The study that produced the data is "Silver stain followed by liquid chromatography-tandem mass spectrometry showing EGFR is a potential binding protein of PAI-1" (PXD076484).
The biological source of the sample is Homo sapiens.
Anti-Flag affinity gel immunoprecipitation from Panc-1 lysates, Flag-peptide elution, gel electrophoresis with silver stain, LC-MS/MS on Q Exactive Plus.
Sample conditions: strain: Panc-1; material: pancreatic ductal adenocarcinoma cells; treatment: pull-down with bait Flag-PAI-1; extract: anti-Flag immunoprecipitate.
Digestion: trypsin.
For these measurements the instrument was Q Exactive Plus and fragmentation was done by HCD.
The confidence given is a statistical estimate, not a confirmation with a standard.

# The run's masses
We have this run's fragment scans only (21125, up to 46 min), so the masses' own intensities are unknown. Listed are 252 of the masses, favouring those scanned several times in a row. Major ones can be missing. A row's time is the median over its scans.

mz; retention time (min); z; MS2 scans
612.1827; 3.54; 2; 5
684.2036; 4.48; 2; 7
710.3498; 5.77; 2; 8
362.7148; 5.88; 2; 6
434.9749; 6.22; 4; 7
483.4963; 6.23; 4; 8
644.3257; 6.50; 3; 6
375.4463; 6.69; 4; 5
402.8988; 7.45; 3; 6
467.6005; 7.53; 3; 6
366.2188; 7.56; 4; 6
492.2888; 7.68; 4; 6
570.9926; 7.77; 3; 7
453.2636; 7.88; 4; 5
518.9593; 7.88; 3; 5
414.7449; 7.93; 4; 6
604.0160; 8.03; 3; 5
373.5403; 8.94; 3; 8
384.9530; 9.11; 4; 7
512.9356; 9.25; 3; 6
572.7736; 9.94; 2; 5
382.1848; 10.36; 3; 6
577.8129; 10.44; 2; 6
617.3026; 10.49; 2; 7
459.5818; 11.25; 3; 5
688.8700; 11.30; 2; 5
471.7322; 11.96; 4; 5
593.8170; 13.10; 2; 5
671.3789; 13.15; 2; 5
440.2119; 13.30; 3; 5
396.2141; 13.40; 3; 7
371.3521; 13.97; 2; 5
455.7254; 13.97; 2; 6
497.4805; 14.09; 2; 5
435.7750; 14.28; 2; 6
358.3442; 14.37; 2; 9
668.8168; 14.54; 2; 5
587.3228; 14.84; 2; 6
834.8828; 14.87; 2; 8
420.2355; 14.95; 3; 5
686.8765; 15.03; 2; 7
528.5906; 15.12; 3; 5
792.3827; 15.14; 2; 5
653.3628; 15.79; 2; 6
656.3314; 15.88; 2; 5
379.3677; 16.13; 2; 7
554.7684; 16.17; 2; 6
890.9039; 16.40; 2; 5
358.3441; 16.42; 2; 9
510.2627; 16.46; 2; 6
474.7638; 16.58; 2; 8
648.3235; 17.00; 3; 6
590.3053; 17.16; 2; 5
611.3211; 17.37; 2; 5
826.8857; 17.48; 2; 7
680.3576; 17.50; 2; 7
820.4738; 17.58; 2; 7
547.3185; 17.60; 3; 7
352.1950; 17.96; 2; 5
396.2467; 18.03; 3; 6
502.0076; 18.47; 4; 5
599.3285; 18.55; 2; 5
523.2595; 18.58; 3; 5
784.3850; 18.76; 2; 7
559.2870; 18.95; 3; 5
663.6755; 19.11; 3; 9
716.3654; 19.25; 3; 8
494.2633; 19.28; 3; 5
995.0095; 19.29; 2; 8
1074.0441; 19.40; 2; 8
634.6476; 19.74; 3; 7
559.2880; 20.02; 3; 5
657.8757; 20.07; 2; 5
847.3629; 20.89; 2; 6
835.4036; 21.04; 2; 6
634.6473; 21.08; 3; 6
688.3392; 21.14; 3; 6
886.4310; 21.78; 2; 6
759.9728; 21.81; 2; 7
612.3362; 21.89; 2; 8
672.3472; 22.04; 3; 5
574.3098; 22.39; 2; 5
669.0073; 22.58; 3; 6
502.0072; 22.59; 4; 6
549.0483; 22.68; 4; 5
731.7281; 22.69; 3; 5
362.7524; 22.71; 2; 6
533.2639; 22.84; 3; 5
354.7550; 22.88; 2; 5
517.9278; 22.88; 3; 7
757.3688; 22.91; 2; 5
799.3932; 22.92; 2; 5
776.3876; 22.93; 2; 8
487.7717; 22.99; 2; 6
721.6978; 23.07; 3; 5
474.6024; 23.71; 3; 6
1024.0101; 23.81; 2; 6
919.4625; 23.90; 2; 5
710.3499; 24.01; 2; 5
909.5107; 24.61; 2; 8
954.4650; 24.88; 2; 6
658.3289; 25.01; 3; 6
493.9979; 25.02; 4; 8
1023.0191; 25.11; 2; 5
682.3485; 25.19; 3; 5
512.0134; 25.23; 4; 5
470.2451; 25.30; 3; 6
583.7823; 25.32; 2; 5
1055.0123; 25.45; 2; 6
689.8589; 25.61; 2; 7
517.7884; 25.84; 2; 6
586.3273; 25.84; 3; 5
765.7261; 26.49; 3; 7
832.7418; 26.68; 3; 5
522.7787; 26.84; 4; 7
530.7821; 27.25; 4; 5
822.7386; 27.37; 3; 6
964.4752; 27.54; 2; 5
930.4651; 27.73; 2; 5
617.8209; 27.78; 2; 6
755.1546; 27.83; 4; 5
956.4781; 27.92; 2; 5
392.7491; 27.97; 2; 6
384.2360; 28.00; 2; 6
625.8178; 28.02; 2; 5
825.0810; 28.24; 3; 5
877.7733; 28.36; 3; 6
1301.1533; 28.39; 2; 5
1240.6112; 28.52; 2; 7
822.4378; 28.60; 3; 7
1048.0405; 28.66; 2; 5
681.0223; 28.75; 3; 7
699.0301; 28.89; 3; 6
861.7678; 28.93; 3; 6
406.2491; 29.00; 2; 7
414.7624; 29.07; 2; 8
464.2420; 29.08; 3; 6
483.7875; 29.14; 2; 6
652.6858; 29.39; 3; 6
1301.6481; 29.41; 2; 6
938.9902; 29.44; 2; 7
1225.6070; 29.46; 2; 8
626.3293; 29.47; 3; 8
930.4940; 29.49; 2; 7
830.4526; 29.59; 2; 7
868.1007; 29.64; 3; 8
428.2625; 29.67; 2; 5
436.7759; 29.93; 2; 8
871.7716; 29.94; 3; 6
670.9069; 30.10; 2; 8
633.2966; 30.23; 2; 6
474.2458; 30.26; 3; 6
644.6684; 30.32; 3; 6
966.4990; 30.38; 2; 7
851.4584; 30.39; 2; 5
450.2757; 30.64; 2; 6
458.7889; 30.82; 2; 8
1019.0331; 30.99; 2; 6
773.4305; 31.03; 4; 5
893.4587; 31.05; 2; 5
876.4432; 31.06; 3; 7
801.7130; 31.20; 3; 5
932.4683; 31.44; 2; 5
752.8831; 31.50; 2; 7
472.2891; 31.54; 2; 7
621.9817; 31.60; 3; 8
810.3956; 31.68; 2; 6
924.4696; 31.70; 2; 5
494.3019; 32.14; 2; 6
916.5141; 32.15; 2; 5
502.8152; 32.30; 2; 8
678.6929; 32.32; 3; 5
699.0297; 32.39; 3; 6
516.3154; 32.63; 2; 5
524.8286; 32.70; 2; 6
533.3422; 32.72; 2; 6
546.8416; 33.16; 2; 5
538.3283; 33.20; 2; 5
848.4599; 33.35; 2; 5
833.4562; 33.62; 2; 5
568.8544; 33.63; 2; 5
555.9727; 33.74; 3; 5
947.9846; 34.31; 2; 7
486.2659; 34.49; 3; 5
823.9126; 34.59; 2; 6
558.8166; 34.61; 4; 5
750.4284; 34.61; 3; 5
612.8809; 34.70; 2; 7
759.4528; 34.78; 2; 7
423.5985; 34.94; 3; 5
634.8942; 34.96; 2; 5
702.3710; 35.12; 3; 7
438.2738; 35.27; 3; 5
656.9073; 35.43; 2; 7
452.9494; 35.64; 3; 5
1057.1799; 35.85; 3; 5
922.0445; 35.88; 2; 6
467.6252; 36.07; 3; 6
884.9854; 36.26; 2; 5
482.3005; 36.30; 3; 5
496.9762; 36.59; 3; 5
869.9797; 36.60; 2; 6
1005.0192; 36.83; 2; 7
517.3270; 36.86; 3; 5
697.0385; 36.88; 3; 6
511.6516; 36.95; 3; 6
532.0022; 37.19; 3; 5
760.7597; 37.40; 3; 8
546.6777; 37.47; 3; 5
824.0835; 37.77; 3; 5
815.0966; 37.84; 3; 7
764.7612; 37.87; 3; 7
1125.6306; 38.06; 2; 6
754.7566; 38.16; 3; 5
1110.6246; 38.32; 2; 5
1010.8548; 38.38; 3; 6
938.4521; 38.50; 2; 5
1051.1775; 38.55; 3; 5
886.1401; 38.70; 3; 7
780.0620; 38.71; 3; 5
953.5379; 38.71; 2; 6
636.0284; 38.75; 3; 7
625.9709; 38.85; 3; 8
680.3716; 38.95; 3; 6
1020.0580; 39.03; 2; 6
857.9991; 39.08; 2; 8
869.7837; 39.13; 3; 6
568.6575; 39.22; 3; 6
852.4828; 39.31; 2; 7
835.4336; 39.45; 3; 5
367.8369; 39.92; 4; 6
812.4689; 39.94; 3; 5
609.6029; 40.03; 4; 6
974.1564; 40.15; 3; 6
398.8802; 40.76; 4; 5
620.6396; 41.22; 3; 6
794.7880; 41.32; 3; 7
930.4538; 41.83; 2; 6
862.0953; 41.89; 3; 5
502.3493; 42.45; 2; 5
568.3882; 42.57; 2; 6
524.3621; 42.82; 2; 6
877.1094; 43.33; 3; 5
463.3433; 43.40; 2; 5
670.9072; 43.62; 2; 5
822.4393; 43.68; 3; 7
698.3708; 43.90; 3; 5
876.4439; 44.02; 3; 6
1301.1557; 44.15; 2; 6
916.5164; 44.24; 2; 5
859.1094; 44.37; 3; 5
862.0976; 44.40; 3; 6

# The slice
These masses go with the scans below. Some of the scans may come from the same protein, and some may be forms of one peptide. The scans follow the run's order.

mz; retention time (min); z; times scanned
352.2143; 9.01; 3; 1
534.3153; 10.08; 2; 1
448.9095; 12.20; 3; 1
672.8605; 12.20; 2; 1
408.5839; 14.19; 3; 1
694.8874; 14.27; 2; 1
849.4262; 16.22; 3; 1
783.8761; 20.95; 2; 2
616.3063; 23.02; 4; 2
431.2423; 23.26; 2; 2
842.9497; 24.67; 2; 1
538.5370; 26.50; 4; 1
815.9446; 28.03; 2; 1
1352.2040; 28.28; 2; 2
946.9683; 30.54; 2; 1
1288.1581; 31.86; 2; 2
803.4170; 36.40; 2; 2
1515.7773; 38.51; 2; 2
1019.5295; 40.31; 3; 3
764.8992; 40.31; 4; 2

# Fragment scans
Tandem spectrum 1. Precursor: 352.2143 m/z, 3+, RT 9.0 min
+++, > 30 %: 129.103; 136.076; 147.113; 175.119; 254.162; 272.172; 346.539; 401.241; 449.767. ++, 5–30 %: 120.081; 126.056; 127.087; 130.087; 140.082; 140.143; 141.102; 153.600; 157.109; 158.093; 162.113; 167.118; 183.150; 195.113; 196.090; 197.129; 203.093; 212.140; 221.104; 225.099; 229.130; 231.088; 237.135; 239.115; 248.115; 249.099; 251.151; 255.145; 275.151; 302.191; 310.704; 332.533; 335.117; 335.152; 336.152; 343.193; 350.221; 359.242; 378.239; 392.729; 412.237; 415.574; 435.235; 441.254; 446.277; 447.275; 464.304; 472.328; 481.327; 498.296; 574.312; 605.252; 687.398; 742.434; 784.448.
Peak assignments:
y7^2	449.767
y1	175.119
Imm-Y	136.076
b2	254.162
y2	272.172
y6^2	401.241
p-NH3^3	346.539
y3	435.235
y1-NH3	158.093
y7-NH3^2	441.254
y1-H2O	157.109
y4-NH3	574.312
b5^2	310.704
y6-NH3	784.448
internal PP	195.113
y6-NH3^2	392.729
b2-NH3	237.135
b5-NH3^2	302.191
y2-NH3	255.145
y5-NH3	687.398
b4-NH3	447.275
internal PP-CO	167.118
Best candidate: RPPLRYPR, probability 0.99
From: Torsin-1A-interacting protein 1 (TOR1AIP1, Q5JTV8)

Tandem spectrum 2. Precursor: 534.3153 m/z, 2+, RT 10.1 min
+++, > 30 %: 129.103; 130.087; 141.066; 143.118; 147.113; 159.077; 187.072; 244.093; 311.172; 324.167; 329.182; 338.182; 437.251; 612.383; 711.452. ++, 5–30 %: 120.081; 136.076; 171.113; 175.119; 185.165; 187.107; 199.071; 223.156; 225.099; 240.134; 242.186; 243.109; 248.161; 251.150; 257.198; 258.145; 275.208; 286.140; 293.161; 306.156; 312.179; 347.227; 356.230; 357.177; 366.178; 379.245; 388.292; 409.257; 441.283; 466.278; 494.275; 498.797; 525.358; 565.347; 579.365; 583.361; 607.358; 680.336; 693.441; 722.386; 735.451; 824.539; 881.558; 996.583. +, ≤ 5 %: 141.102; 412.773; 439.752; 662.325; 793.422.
Peak assignments:
y6	711.452
b2	244.093
y1-H2O	129.103
internal SVH	324.167
a3	329.182
y1	147.113
internal ISVH	437.251
y1-NH3	130.087
y3	388.292
b3	357.177
y2-H2O	242.186
y6^2	356.230
internal SVH-H2O	306.156
internal HKL	379.245
y6-H2O	693.441
y7	824.539
b6	680.336
y6-H2O^2	347.227
y7^2	412.773
b6-H2O	662.325
Best candidate: QDISVHKLK, probability 0.70; QDISVHLKK, probability 0.25
These differ by one swap of neighbours.
From: U3 small nucleolar ribonucleoprotein protein MPP10 (MPHOSPH10, O00566), if the peptide is right

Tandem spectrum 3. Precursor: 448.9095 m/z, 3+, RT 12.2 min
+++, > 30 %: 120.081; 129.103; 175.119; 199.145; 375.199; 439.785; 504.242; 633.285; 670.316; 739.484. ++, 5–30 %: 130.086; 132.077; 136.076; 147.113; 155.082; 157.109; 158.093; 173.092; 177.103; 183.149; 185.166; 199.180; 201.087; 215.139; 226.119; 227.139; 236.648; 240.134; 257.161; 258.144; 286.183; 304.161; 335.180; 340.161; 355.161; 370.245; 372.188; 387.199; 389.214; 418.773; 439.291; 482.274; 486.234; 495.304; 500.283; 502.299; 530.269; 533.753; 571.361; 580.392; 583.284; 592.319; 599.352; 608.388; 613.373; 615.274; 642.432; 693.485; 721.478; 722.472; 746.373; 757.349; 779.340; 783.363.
Peak assignments:
y1	175.119
y5	633.285
y4	504.242
y3	375.199
b6	599.352
y1-NH3	158.093
b5	500.283
y1-H2O	157.109
y5-H2O	615.274
b5-H2O	482.274
y6	746.373
b4	387.199
y2	304.161
a6	571.361
y4-H2O	486.234
y10-NH3^2	592.319
Best candidate: GSNKLVIEEAER, probability 0.99
From: T-complex protein 1 subunit delta (CCT4, P50991)

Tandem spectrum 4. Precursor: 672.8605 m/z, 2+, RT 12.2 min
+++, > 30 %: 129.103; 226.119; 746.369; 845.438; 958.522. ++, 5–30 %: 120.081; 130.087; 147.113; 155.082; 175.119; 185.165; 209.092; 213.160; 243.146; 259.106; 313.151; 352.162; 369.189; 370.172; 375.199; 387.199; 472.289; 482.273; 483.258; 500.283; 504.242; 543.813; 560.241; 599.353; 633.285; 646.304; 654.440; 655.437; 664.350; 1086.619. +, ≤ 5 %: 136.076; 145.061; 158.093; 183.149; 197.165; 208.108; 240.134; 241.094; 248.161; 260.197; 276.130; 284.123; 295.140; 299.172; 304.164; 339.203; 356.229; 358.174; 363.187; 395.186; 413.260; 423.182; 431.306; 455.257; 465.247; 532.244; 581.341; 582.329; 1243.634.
Same neutral mass as scan 3, in a different charge state and at about the same time. Recurring here: scan 3's b5, b6, y1, y2, y3, y4, y5 and y6.
Peak assignments:
y7	845.438
y8	958.522
y6	746.369
b5	500.283
y1	175.119
y5	633.285
b5-H2O	482.273
internal NK	243.146
y4	504.242
b5-NH3	483.258
internal LV-CO	185.165
y3	375.199
b4-H2O	369.189
b6	599.353
b4	387.199
b4-NH3	370.172
p-NH3^2	664.350
y9	1086.619
y9^2	543.813
internal LV	213.160
a5	472.289
b3	259.106
b3-H2O	241.094
b2	145.061
y1-NH3	158.093
y2	304.164
b6-NH3	582.329
y3-NH3	358.174
internal NKL	356.229
b6-H2O	581.341
Best candidate: GSNKLVIEEAER, probability 0.99
From: T-complex protein 1 subunit delta (CCT4, P50991)

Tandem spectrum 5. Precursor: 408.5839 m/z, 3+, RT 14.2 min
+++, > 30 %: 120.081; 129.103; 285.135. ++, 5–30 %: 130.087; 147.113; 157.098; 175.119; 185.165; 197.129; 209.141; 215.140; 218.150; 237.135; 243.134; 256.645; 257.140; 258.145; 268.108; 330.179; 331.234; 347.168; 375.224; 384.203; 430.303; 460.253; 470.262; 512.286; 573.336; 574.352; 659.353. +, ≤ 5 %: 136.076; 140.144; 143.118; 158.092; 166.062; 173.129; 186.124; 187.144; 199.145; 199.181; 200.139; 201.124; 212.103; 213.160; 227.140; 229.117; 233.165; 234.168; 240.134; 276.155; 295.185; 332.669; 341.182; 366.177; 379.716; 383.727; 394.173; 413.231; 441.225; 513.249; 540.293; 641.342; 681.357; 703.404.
Peak assignments:
y1-H2O	129.103
y1	147.113
y1-NH3	130.087
y2	218.150
b4	470.262
y3	331.234
y4	430.303
y2-NH3	201.124
y2-H2O	200.139
a2	199.145
b6-NH3^2	332.669
b6	681.357
b2	227.140
b6^2	341.182
Best candidate: (+26)-LSKDPNIVIAK, probability 0.85; anything else, probability 0.15
From: Protein disulfide-isomerase A3 (PDIA3, P30101)

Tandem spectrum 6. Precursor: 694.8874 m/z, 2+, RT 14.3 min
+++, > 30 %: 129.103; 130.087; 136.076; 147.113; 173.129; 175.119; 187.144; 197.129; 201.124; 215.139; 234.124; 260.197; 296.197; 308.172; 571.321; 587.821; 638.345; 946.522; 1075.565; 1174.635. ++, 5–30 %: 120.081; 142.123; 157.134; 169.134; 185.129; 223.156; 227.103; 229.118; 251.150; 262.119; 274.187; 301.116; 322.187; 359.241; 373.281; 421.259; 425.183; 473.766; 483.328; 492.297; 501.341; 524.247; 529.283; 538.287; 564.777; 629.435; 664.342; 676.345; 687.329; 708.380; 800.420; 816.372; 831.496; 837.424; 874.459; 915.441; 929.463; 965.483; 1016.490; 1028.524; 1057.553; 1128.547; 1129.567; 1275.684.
Peak assignments:
y1-H2O	129.103
a2	187.144
y9	1075.565
b2	215.139
internal TV-CO	173.129
y1	147.113
b2-H2O	197.129
y8	946.522
internal TV	201.124
y10	1174.635
b3-H2O	296.197
y10^2	587.821
y11^2	638.345
y1-NH3	130.087
y2	260.197
y7	831.496
y9^2	538.287
y5	629.435
internal VE	229.118
y9-H2O	1057.553
y11	1275.684
y9-H2O^2	529.283
b9	1016.490
b10	1129.567
y4	501.341
y8^2	473.766
y3	373.281
y4-H2O	483.328
Best candidate: ITVEDSDKQLLK, probability 0.99
From: Mitochondrial disaggregase (CLPB, Q9H078)
Another precursor seems to contribute: NFYQEHPDLAR/2 at m/z 695.33, with y1 175.119, b2 262.119, y3 359.241, b3 425.183, y5 571.321, y6 708.380, y7 837.424, y8 965.483, y9 1128.547

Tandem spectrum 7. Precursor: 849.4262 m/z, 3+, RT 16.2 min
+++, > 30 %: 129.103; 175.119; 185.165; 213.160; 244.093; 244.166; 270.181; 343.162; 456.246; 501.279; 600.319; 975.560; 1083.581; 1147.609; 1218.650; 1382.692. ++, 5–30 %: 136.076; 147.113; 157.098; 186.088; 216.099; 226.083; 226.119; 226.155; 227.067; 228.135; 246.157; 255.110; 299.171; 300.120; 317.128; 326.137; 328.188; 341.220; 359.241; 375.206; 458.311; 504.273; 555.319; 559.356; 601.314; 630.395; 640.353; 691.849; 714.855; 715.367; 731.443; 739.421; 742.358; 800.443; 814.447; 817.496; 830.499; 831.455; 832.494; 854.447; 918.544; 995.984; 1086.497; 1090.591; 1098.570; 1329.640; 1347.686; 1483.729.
Peak assignments: nothing assigned
Best candidate: no peptide assigned

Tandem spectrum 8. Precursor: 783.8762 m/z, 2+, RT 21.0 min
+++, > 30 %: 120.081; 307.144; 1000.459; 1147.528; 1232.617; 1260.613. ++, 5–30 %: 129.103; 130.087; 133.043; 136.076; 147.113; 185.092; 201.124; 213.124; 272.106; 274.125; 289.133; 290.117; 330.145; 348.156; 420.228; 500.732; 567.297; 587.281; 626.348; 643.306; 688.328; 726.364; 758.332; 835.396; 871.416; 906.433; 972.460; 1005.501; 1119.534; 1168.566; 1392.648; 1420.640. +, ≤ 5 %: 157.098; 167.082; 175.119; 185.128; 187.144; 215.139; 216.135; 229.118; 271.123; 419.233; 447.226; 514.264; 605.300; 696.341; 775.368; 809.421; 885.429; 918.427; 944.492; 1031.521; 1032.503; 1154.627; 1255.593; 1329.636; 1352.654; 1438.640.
Peak assignments:
y2	307.144
b9	1147.528
b8	1000.459
Imm-F	120.081
a10	1232.617
b10	1260.613
b6	758.332
y1-H2O	129.103
y1	147.113
y7-H2O	906.433
Imm-C(cam)	133.043
y2-H2O	289.133
a9	1119.534
y3	420.228
y1-NH3	130.087
a2	201.124
y2-NH3	290.117
b7	871.416
y4	567.297
y11^2	726.364
b11	1420.640
a8	972.460
b5	643.306
a11	1392.648
b8^2	500.732
b2	229.118
y6	809.421
p-NH3^2	775.368
y5	696.341
y9^2	605.300
b4	514.264
Best candidate: DIEREDIEFIC(cam)K, probability 0.99
From: T-complex protein 1 subunit delta (CCT4, P50991)
Another precursor seems to contribute: ITPSYVAFTPEGER/2 at m/z 783.90, with y1 175.119, b2 215.139, y5 587.281, y6 688.328, y7 835.396, y9 1005.501, y10 1168.566, y11 1255.593, y12 1352.654

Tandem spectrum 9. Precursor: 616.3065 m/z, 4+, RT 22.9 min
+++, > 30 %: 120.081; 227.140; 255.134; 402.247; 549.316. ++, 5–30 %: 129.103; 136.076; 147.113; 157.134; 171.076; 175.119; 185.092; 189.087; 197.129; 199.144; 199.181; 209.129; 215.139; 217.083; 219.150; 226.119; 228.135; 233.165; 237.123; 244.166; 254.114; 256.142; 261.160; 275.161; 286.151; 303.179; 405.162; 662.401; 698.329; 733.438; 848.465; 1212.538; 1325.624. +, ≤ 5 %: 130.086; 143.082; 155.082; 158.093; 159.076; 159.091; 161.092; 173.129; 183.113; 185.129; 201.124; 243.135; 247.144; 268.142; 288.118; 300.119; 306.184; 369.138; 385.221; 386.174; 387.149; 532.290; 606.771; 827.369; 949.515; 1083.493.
Peak assignments: nothing assigned
Best candidate: not identified

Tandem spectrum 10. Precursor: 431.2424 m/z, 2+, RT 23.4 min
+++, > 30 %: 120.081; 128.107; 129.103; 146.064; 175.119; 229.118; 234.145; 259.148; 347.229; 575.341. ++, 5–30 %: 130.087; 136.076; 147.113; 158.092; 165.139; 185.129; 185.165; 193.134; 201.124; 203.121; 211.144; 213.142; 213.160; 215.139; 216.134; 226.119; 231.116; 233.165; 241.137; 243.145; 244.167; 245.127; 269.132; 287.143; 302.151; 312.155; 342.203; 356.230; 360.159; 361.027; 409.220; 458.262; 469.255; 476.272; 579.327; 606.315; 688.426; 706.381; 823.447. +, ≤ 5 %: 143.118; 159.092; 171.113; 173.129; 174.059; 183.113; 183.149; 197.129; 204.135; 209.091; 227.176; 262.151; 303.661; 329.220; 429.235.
Peak assignments:
a1	146.064
y2	234.145
y1-H2O	129.103
a2	259.148
y5	575.341
y3	347.229
internal VE	229.118
y1	147.113
y4	476.272
y1-NH3	130.087
internal LS	201.124
internal LVE	342.203
b2	287.143
y2-H2O	216.134
y4-H2O	458.262
y6	688.426
internal LV-CO	185.165
internal LV	213.160
b2-H2O	269.132
b1	174.059
internal LS-CO	173.129
internal LS-H2O	183.113
internal VELS	429.235
y3-H2O	329.220
Best candidate: (+26)-M(ox)LVELSK, probability 0.90
From: T-complex protein 1 subunit delta (CCT4, P50991)

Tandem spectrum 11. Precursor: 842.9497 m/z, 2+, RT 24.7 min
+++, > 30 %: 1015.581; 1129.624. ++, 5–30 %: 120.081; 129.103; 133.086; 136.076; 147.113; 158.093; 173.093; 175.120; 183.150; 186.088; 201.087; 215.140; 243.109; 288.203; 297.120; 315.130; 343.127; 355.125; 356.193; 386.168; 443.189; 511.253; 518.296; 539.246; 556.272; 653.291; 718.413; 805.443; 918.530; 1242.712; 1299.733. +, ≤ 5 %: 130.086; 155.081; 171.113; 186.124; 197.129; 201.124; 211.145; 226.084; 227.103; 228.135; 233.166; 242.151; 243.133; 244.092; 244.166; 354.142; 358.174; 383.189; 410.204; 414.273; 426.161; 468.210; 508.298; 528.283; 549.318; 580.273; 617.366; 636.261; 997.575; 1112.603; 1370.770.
Peak assignments:
y9	1015.581
y10	1129.624
y12	1299.733
y7	805.443
y1	175.120
b3	315.130
y2	288.203
b2	201.087
internal NA	186.088
y11	1242.712
internal NAG	243.109
b6-NH3	539.246
y6	718.413
y4	518.296
b5	443.189
b7-NH3	653.291
b3-H2O	297.120
y1-NH3	158.093
internal NAGL	356.193
b4	386.168
a2	173.093
internal PI-CO	183.150
y8	918.530
b6	556.272
internal EL-CO	215.140
internal PI	211.145
y5	617.366
b5-NH3	426.161
internal IS	201.124
a4	358.174
internal AGL	242.151
internal GL	171.113
internal LN	228.135
internal EN	244.092
y10-NH3	1112.603
y13	1370.770
y9^2	508.298
a6	528.283
internal EN-H2O	226.084
y9-H2O	997.575
internal EL	243.133
Best candidate: AENAGLNPISTVTELR, probability 0.99
From: T-complex protein 1 subunit delta (CCT4, P50991)

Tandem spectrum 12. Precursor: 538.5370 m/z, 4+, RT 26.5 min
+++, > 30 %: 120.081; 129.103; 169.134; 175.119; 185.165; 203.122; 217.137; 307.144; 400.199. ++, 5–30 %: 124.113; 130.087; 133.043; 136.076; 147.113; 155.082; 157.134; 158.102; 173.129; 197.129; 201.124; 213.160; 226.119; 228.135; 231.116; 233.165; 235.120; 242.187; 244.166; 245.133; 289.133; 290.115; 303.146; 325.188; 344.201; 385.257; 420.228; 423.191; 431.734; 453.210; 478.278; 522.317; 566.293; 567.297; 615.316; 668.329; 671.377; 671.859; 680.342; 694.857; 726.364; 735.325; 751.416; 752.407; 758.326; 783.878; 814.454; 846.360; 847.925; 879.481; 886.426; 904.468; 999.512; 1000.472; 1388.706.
Against scan 8, this peptide measures about 584.38 Da heavier. Recurring here: that scan's y1, y2, y3, y4 and y11^2.
Peak assignments:
Imm-F	120.081
y1-H2O	129.103
y2	307.144
a2	217.137
y1	147.113
b2	245.133
y13^2	847.925
Imm-C(cam)	133.043
y1-NH3	130.087
y4	567.297
y12^2	783.878
y3	420.228
y2-H2O	289.133
b11^2	671.859
y14^2	904.468
b3	344.201
y2-NH3	290.115
y11^2	726.364
Best candidate: IMVIKDIEREDIEFIC(cam)K, probability 0.99
From: T-complex protein 1 subunit delta (CCT4, P50991)

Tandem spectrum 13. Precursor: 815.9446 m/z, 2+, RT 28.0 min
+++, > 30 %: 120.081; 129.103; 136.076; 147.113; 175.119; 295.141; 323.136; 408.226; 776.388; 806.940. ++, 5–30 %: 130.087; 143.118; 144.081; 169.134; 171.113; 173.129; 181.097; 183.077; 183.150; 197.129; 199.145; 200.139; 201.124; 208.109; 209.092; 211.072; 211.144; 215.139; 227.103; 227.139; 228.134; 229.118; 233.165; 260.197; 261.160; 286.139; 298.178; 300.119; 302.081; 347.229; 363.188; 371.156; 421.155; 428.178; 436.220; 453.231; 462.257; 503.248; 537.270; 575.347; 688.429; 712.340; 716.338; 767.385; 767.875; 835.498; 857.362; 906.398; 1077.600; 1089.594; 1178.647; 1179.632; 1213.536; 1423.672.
Peak assignments:
y1-H2O	129.103
Imm-F	120.081
y1	147.113
b4-NH3	323.136
p-H2O^2	806.940
y1-NH3	130.087
y10	1178.647
y3	347.229
b2-H2O	208.109
y4	462.257
y6	688.429
y5	575.347
b2-NH3	209.092
b5-NH3	436.220
y7	835.498
y2	260.197
internal GGI	228.134
y9	1077.600
b6-NH3	537.270
Best candidate: QPGGITNQFLLDSLK, probability 0.99
From: GDP-fucose protein O-fucosyltransferase 4 (FUT11, Q495W5)

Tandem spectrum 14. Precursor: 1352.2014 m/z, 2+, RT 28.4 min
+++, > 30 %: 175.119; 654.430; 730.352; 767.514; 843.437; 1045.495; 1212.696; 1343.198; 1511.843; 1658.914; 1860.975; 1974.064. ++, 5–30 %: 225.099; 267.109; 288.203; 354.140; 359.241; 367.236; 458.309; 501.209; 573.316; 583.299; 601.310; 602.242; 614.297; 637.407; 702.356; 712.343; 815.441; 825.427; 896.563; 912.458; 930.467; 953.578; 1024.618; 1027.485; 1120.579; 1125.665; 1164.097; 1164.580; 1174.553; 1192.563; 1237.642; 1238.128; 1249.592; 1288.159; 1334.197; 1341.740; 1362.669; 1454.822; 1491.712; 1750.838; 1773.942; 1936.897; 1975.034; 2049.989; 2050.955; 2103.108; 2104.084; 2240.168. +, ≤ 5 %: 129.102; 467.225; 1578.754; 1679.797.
Peak assignments:
y6	654.430
y16	1658.914
b9	1045.495
y18	1860.975
p-H2O^2	1343.198
y15	1511.843
y12	1212.696
y1	175.119
b6	730.352
y19	1974.064
b7	843.437
y7	767.514
b5	601.310
y3	359.241
y13	1341.740
y17	1773.942
y9	953.578
y20	2103.108
b19	2049.989
b10	1192.563
b13	1491.712
y10	1024.618
y4	458.309
b12	1362.669
y11	1125.665
b8	930.467
b18	1936.897
y14	1454.822
y21^2	1120.579
y2	288.203
b5-H2O	583.299
b7-H2O	825.427
b6-H2O	712.343
a7	815.441
y24^2	1288.159
b11	1249.592
b9-H2O	1027.485
b22-NH3^2	1164.580
internal HE	267.109
a5	573.316
internal FSHE	501.209
y22^2	1164.097
a6	702.356
internal SH	225.099
b8-H2O	912.458
internal SHE	354.140
b16	1750.838
y23^2	1237.642
y6-NH3	637.407
y21	2240.168
internal PVVA	367.236
b10-H2O	1174.553
y8	896.563
internal SHEL	467.225
b14	1578.754
b15	1679.797
Best candidate: KTFSHELSDFGLESTAGEIPVVAIR, probability 0.99
From: Protein disulfide-isomerase A3 (PDIA3, P30101)

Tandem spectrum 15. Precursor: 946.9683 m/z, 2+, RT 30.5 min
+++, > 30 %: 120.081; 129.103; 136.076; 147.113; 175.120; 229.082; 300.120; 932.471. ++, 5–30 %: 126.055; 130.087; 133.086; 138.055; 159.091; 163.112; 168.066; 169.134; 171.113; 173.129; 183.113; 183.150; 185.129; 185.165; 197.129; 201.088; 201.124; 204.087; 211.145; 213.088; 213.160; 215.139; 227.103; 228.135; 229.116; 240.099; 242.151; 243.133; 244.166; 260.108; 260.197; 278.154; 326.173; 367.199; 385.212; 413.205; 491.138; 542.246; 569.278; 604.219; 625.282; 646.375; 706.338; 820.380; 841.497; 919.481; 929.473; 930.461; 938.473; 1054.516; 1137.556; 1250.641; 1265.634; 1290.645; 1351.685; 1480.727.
Peak assignments:
b3	300.120
y1-H2O	129.103
Imm-F	120.081
b2	229.082
Imm-Y	136.076
y1	147.113
y9	1137.556
b4	413.205
y1-NH3	130.087
b6-H2O	625.282
internal TL-H2O	197.129
b5	542.246
y4	569.278
a2	201.088
y5	706.338
a4	385.212
internal LE	243.133
y11	1351.685
internal TL	215.139
y10	1250.641
internal LN	228.135
y6	820.380
y2	278.154
internal QM	260.108
internal LG	171.113
y12	1480.727
internal AL	185.129
Best candidate: (+26)-SDALETLGFLNHYQMK, probability 0.85; anything else, probability 0.15
From: Heterogeneous nuclear ribonucleoprotein L (HNRNPL, P14866)

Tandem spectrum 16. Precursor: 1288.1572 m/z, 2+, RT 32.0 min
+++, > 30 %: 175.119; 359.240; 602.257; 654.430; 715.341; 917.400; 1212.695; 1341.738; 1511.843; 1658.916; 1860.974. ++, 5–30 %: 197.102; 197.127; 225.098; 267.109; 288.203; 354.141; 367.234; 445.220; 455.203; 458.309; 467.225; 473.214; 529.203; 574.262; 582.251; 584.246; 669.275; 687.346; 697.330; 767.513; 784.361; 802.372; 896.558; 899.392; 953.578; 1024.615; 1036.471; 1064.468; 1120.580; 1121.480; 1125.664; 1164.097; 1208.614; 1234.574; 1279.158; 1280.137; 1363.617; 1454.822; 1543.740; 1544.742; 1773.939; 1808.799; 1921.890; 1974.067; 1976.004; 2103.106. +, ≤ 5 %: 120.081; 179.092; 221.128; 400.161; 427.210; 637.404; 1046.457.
Relative to scan 14, the neutral mass is about 128.09 Da lighter. Shared peaks include that scan's y15, y16, y17, y18, y19, y20, y21^2 and y22^2. Moved by the same mass: that scan's b5 to 473.214 (b4 here), b6 to 602.257 (b5 here), b7 to 715.341 (b6 here), b8 to 802.372 (b7 here), b9 to 917.400 (b8 here).
Peak assignments:
y6	654.430
b5	602.257
y15	1511.843
y18	1860.974
b6	715.341
y16	1658.916
y12	1212.695
b8	917.400
y1	175.119
y13	1341.738
y3	359.240
y7	767.513
b4	473.214
y9	953.578
y19	1974.067
y2	288.203
y17	1773.939
internal SHE	354.141
y10	1024.615
b9	1064.468
a4	445.220
a5	574.262
y11	1125.664
b4-H2O	455.203
b7	802.372
internal SH	225.098
y14	1454.822
y4	458.309
b10	1121.480
b11	1234.574
internal HE	267.109
b6-H2O	697.330
y20	2103.106
b12	1363.617
p-H2O^2	1279.158
y21^2	1120.580
b18	1921.890
b8-H2O	899.392
b17	1808.799
b5-H2O	584.246
b7-H2O	784.361
a6	687.346
internal SH-CO	197.102
internal SHEL	467.225
y22^2	1164.097
internal PV	197.127
y8	896.558
a9	1036.471
internal PVVA	367.234
b9-H2O	1046.457
a2	221.128
Imm-F	120.081
y6-NH3	637.404
Best candidate: TFSHELSDFGLESTAGEIPVVAIR, probability 0.99
From: Protein disulfide-isomerase A3 (PDIA3, P30101)

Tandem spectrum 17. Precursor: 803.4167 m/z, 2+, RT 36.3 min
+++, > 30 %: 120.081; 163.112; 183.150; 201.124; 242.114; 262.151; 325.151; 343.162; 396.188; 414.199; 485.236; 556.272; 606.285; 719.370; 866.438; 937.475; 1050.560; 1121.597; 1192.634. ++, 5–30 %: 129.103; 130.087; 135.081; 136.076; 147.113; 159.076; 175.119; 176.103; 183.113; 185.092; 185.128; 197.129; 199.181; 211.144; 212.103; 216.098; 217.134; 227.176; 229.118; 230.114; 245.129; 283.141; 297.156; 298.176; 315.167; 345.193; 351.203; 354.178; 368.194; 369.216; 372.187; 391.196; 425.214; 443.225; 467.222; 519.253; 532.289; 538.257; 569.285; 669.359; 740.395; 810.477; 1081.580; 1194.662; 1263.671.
Peak assignments:
b6	485.236
b5-H2O	396.188
y8	937.475
b7	556.272
b4-H2O	325.151
y7	866.438
b5	414.199
y9	1050.560
y5	606.285
y10	1121.597
y11	1192.634
internal LS	201.124
y2	262.151
Imm-F	120.081
y6	719.370
b4	343.162
b3	242.114
y1	175.119
b8	669.359
b2	185.092
y12	1263.671
internal GT	159.076
internal AGT-H2O	212.103
y4	519.253
b9	740.395
b6-H2O	467.222
internal LS-H2O	183.113
internal SQ	216.098
y3	391.196
internal AGT	230.114
a4	315.167
internal AL	185.128
Best candidate: (ac)-AAGTAAALAFLSQESR, probability 0.99
From: Nucleoplasmin-3 (NPM3, O75607)

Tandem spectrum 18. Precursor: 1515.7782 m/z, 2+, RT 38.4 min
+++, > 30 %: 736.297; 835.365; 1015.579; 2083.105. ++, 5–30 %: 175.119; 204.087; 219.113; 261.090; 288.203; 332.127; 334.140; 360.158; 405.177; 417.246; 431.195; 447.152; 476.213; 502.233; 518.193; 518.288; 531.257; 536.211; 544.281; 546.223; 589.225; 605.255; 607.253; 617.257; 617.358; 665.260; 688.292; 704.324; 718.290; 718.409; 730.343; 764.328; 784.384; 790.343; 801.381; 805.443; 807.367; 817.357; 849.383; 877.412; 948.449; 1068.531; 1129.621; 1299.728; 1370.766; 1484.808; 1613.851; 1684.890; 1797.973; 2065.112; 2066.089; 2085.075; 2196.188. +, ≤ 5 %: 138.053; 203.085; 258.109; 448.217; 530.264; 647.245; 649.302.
Compared with scan 11, the neutral mass is about 1345.66 Da heavier. The peaks in common include scan 11's y4, y5, y6, y7, y9, y10, y12 and y13.
Peak assignments:
y20	2083.105
b8	835.365
y9	1015.579
b7	736.297
y10	1129.621
y7	805.443
y2	288.203
y12	1299.728
internal AMEV	431.195
b4	405.177
b5	476.213
y21	2196.188
b6	607.253
y16	1684.890
y1	175.119
y14	1484.808
y4	518.288
internal MEV	360.158
internal AME	332.127
b9	948.449
b8-H2O	817.357
internal DAME	447.152
y13	1370.766
y15	1613.851
internal FAD	334.140
y20-NH3	2066.089
y6	718.409
y5	617.358
b7-H2O	718.290
b2	219.113
internal ME	261.090
y17	1797.973
y3	417.246
a8	807.367
internal AM	203.085
a5	448.217
internal ADA	258.109
Best candidate: AFADAMEVIPSTLAENAGLNPISTVTELR, probability 0.99
From: T-complex protein 1 subunit delta (CCT4, P50991)

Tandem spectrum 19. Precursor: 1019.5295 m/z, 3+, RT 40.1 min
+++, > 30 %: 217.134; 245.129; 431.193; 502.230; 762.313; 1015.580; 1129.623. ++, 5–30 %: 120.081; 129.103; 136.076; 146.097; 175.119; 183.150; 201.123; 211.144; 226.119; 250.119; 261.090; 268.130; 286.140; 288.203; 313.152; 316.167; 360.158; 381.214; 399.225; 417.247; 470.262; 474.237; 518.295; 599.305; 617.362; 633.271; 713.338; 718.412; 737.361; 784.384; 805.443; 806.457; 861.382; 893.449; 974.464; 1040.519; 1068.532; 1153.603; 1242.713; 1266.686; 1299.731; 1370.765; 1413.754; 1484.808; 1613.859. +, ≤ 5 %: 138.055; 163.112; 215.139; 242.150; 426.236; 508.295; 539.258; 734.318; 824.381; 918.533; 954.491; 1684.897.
Compared with scan 18, this peptide measures about 26.02 Da heavier. The peaks in common include scan 18's y7, y9, y10, y12, y13, y14, y15 and y16. Shifted by that mass: that scan's b4 to 431.193, b5 to 502.230, b6 to 633.271, b7 to 762.313, b8 to 861.382.
Peak assignments:
b5	502.230
b4	431.193
b7	762.313
y9	1015.580
a2	217.134
b2	245.129
y10	1129.623
y12	1299.731
b8	861.382
b6	633.271
y2	288.203
y1	175.119
y7	805.443
b3	316.167
y4	518.295
internal PST-H2O	268.130
internal PSTLAE	599.305
Imm-F	120.081
y6	718.412
internal MEV	360.158
internal IP-CO	183.150
y13	1370.765
internal PSTLA	470.262
internal IPST	399.225
internal PST	286.140
y15	1613.859
y14	1484.808
y11	1242.713
y5	617.362
y3	417.247
b9	974.464
internal IS	201.123
internal ME	261.090
a5	474.237
internal IP	211.144
y16	1684.897
y9^2	508.295
internal TL	215.139
internal AGL	242.150
a7	734.318
y8	918.533
Best candidate: (+26)-AFADAMEVIPSTLAENAGLNPISTVTELR, probability 0.90
From: T-complex protein 1 subunit delta (CCT4, P50991)

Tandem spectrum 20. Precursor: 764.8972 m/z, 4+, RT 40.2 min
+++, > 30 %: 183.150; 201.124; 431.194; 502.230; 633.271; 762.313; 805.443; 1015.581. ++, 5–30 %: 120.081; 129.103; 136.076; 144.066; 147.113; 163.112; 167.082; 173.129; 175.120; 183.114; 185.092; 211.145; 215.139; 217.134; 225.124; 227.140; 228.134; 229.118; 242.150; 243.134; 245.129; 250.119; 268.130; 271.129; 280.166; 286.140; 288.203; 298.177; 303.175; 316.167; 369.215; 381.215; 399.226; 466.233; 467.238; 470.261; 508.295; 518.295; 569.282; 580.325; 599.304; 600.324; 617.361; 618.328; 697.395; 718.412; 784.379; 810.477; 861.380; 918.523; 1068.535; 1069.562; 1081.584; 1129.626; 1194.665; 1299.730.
Same neutral mass as scan 19, at another charge and at about the same time. The peaks in common include scan 19's y5, y6, y7, y8, y9, y9^2, y10 and y12.
Peak assignments:
b5	502.230
b7	762.313
y9	1015.581
b4	431.194
y7	805.443
internal IP-CO	183.150
internal IS	201.124
b6	633.271
internal EL	243.134
a2	217.134
Imm-F	120.081
b2	245.129
internal IP	211.145
y10	1129.626
b8	861.380
y2	288.203
y4	518.295
y1	175.120
internal PST-H2O	268.130
internal EL-H2O	225.124
y6	718.412
internal IPS	298.177
y12	1299.730
internal IS-H2O	183.114
b3	316.167
internal PSTLAE	599.304
internal EV	229.118
y5	617.361
internal PSTLA	470.261
y8	918.523
y9^2	508.295
internal LN	228.134
internal PST	286.140
internal AGL	242.150
internal PS-H2O	167.082
internal IPST	399.226
internal TL	215.139
internal PS	185.092
internal IS-CO	173.129
internal IPS-H2O	280.166
Best candidate: (+26)-AFADAMEVIPSTLAENAGLNPISTVTELR, probability 0.90
From: T-complex protein 1 subunit delta (CCT4, P50991)

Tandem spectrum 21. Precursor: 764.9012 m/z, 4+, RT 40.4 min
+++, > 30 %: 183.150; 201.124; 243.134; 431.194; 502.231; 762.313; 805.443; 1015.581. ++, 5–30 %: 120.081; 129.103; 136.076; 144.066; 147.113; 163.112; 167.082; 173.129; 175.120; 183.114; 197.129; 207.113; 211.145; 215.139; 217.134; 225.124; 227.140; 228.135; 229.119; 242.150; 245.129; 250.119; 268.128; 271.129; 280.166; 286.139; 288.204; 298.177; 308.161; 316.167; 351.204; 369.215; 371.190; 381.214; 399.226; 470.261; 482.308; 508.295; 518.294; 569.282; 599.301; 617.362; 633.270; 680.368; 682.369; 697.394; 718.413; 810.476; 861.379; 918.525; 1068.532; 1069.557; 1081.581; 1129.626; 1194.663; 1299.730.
Same neutral mass as scan 19, at another charge and at about the same time. Shared peaks include that scan's y5, y6, y7, y8, y9, y9^2, y10 and y12.
Peak assignments:
b5	502.231
b7	762.313
internal IP-CO	183.150
b4	431.194
y9	1015.581
y7	805.443
internal IS	201.124
internal EL	243.134
Imm-F	120.081
b6	633.270
internal IP	211.145
a2	217.134
b2	245.129
y10	1129.626
y4	518.294
y2	288.204
internal PST-H2O	268.128
internal EL-H2O	225.124
y1	175.120
internal IPS	298.177
b8	861.379
internal IS-H2O	183.114
y6	718.413
y12	1299.730
internal EV	229.119
internal AGL	242.150
internal LN	228.135
internal PSTLAE	599.301
y8	918.525
b3	316.167
internal TL	215.139
y9^2	508.295
y5	617.362
internal PSTLA	470.261
internal PST	286.139
internal IPS-H2O	280.166
internal IPST	399.226
internal TL-H2O	197.129
internal IS-CO	173.129
Best candidate: (+26)-AFADAMEVIPSTLAENAGLNPISTVTELR, probability 0.90
From: T-complex protein 1 subunit delta (CCT4, P50991)

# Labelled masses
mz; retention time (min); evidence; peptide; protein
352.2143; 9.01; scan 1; RPPLRYPR; TOR1AIP1
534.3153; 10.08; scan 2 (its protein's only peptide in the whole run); QDISVHKLK (uncertain); MPHOSPH10, if the peptide is right (rests on one peptide)
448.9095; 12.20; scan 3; GSNKLVIEEAER; CCT4
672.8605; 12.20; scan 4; GSNKLVIEEAER; CCT4
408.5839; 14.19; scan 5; (+26)-LSKDPNIVIAK; PDIA3
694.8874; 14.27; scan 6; ITVEDSDKQLLK; CLPB
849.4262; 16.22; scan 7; unknown; -
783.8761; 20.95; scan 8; DIEREDIEFIC(cam)K; CCT4
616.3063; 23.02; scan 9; unknown; -
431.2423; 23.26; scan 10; (+26)-M(ox)LVELSK; CCT4
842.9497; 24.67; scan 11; AENAGLNPISTVTELR; CCT4
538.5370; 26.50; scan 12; IMVIKDIEREDIEFIC(cam)K; CCT4
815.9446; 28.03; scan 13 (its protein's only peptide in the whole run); QPGGITNQFLLDSLK; FUT11 (rests on one peptide)
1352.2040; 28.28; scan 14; KTFSHELSDFGLESTAGEIPVVAIR; PDIA3
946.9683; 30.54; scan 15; (+26)-SDALETLGFLNHYQMK; HNRNPL
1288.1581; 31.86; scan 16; TFSHELSDFGLESTAGEIPVVAIR; PDIA3
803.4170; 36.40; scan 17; (ac)-AAGTAAALAFLSQESR; NPM3
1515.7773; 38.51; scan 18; AFADAMEVIPSTLAENAGLNPISTVTELR; CCT4
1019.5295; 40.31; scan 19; (+26)-AFADAMEVIPSTLAENAGLNPISTVTELR; CCT4
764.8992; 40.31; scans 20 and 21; (+26)-AFADAMEVIPSTLAENAGLNPISTVTELR; CCT4

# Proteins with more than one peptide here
- Scans 3, 4, 8, 10, 11, 12, 18, 19, 20 and 21: 6 peptides of T-complex protein 1 subunit delta (CCT4, P50991). These scans cover residues 90-96, 322-338, 392-403 and 453-481 of its 539 residues.
- Scans 5, 14 and 16: 3 peptides of Protein disulfide-isomerase A3 (PDIA3, P30101). These scans cover residues 305-329 and 423-433 of its 505 residues.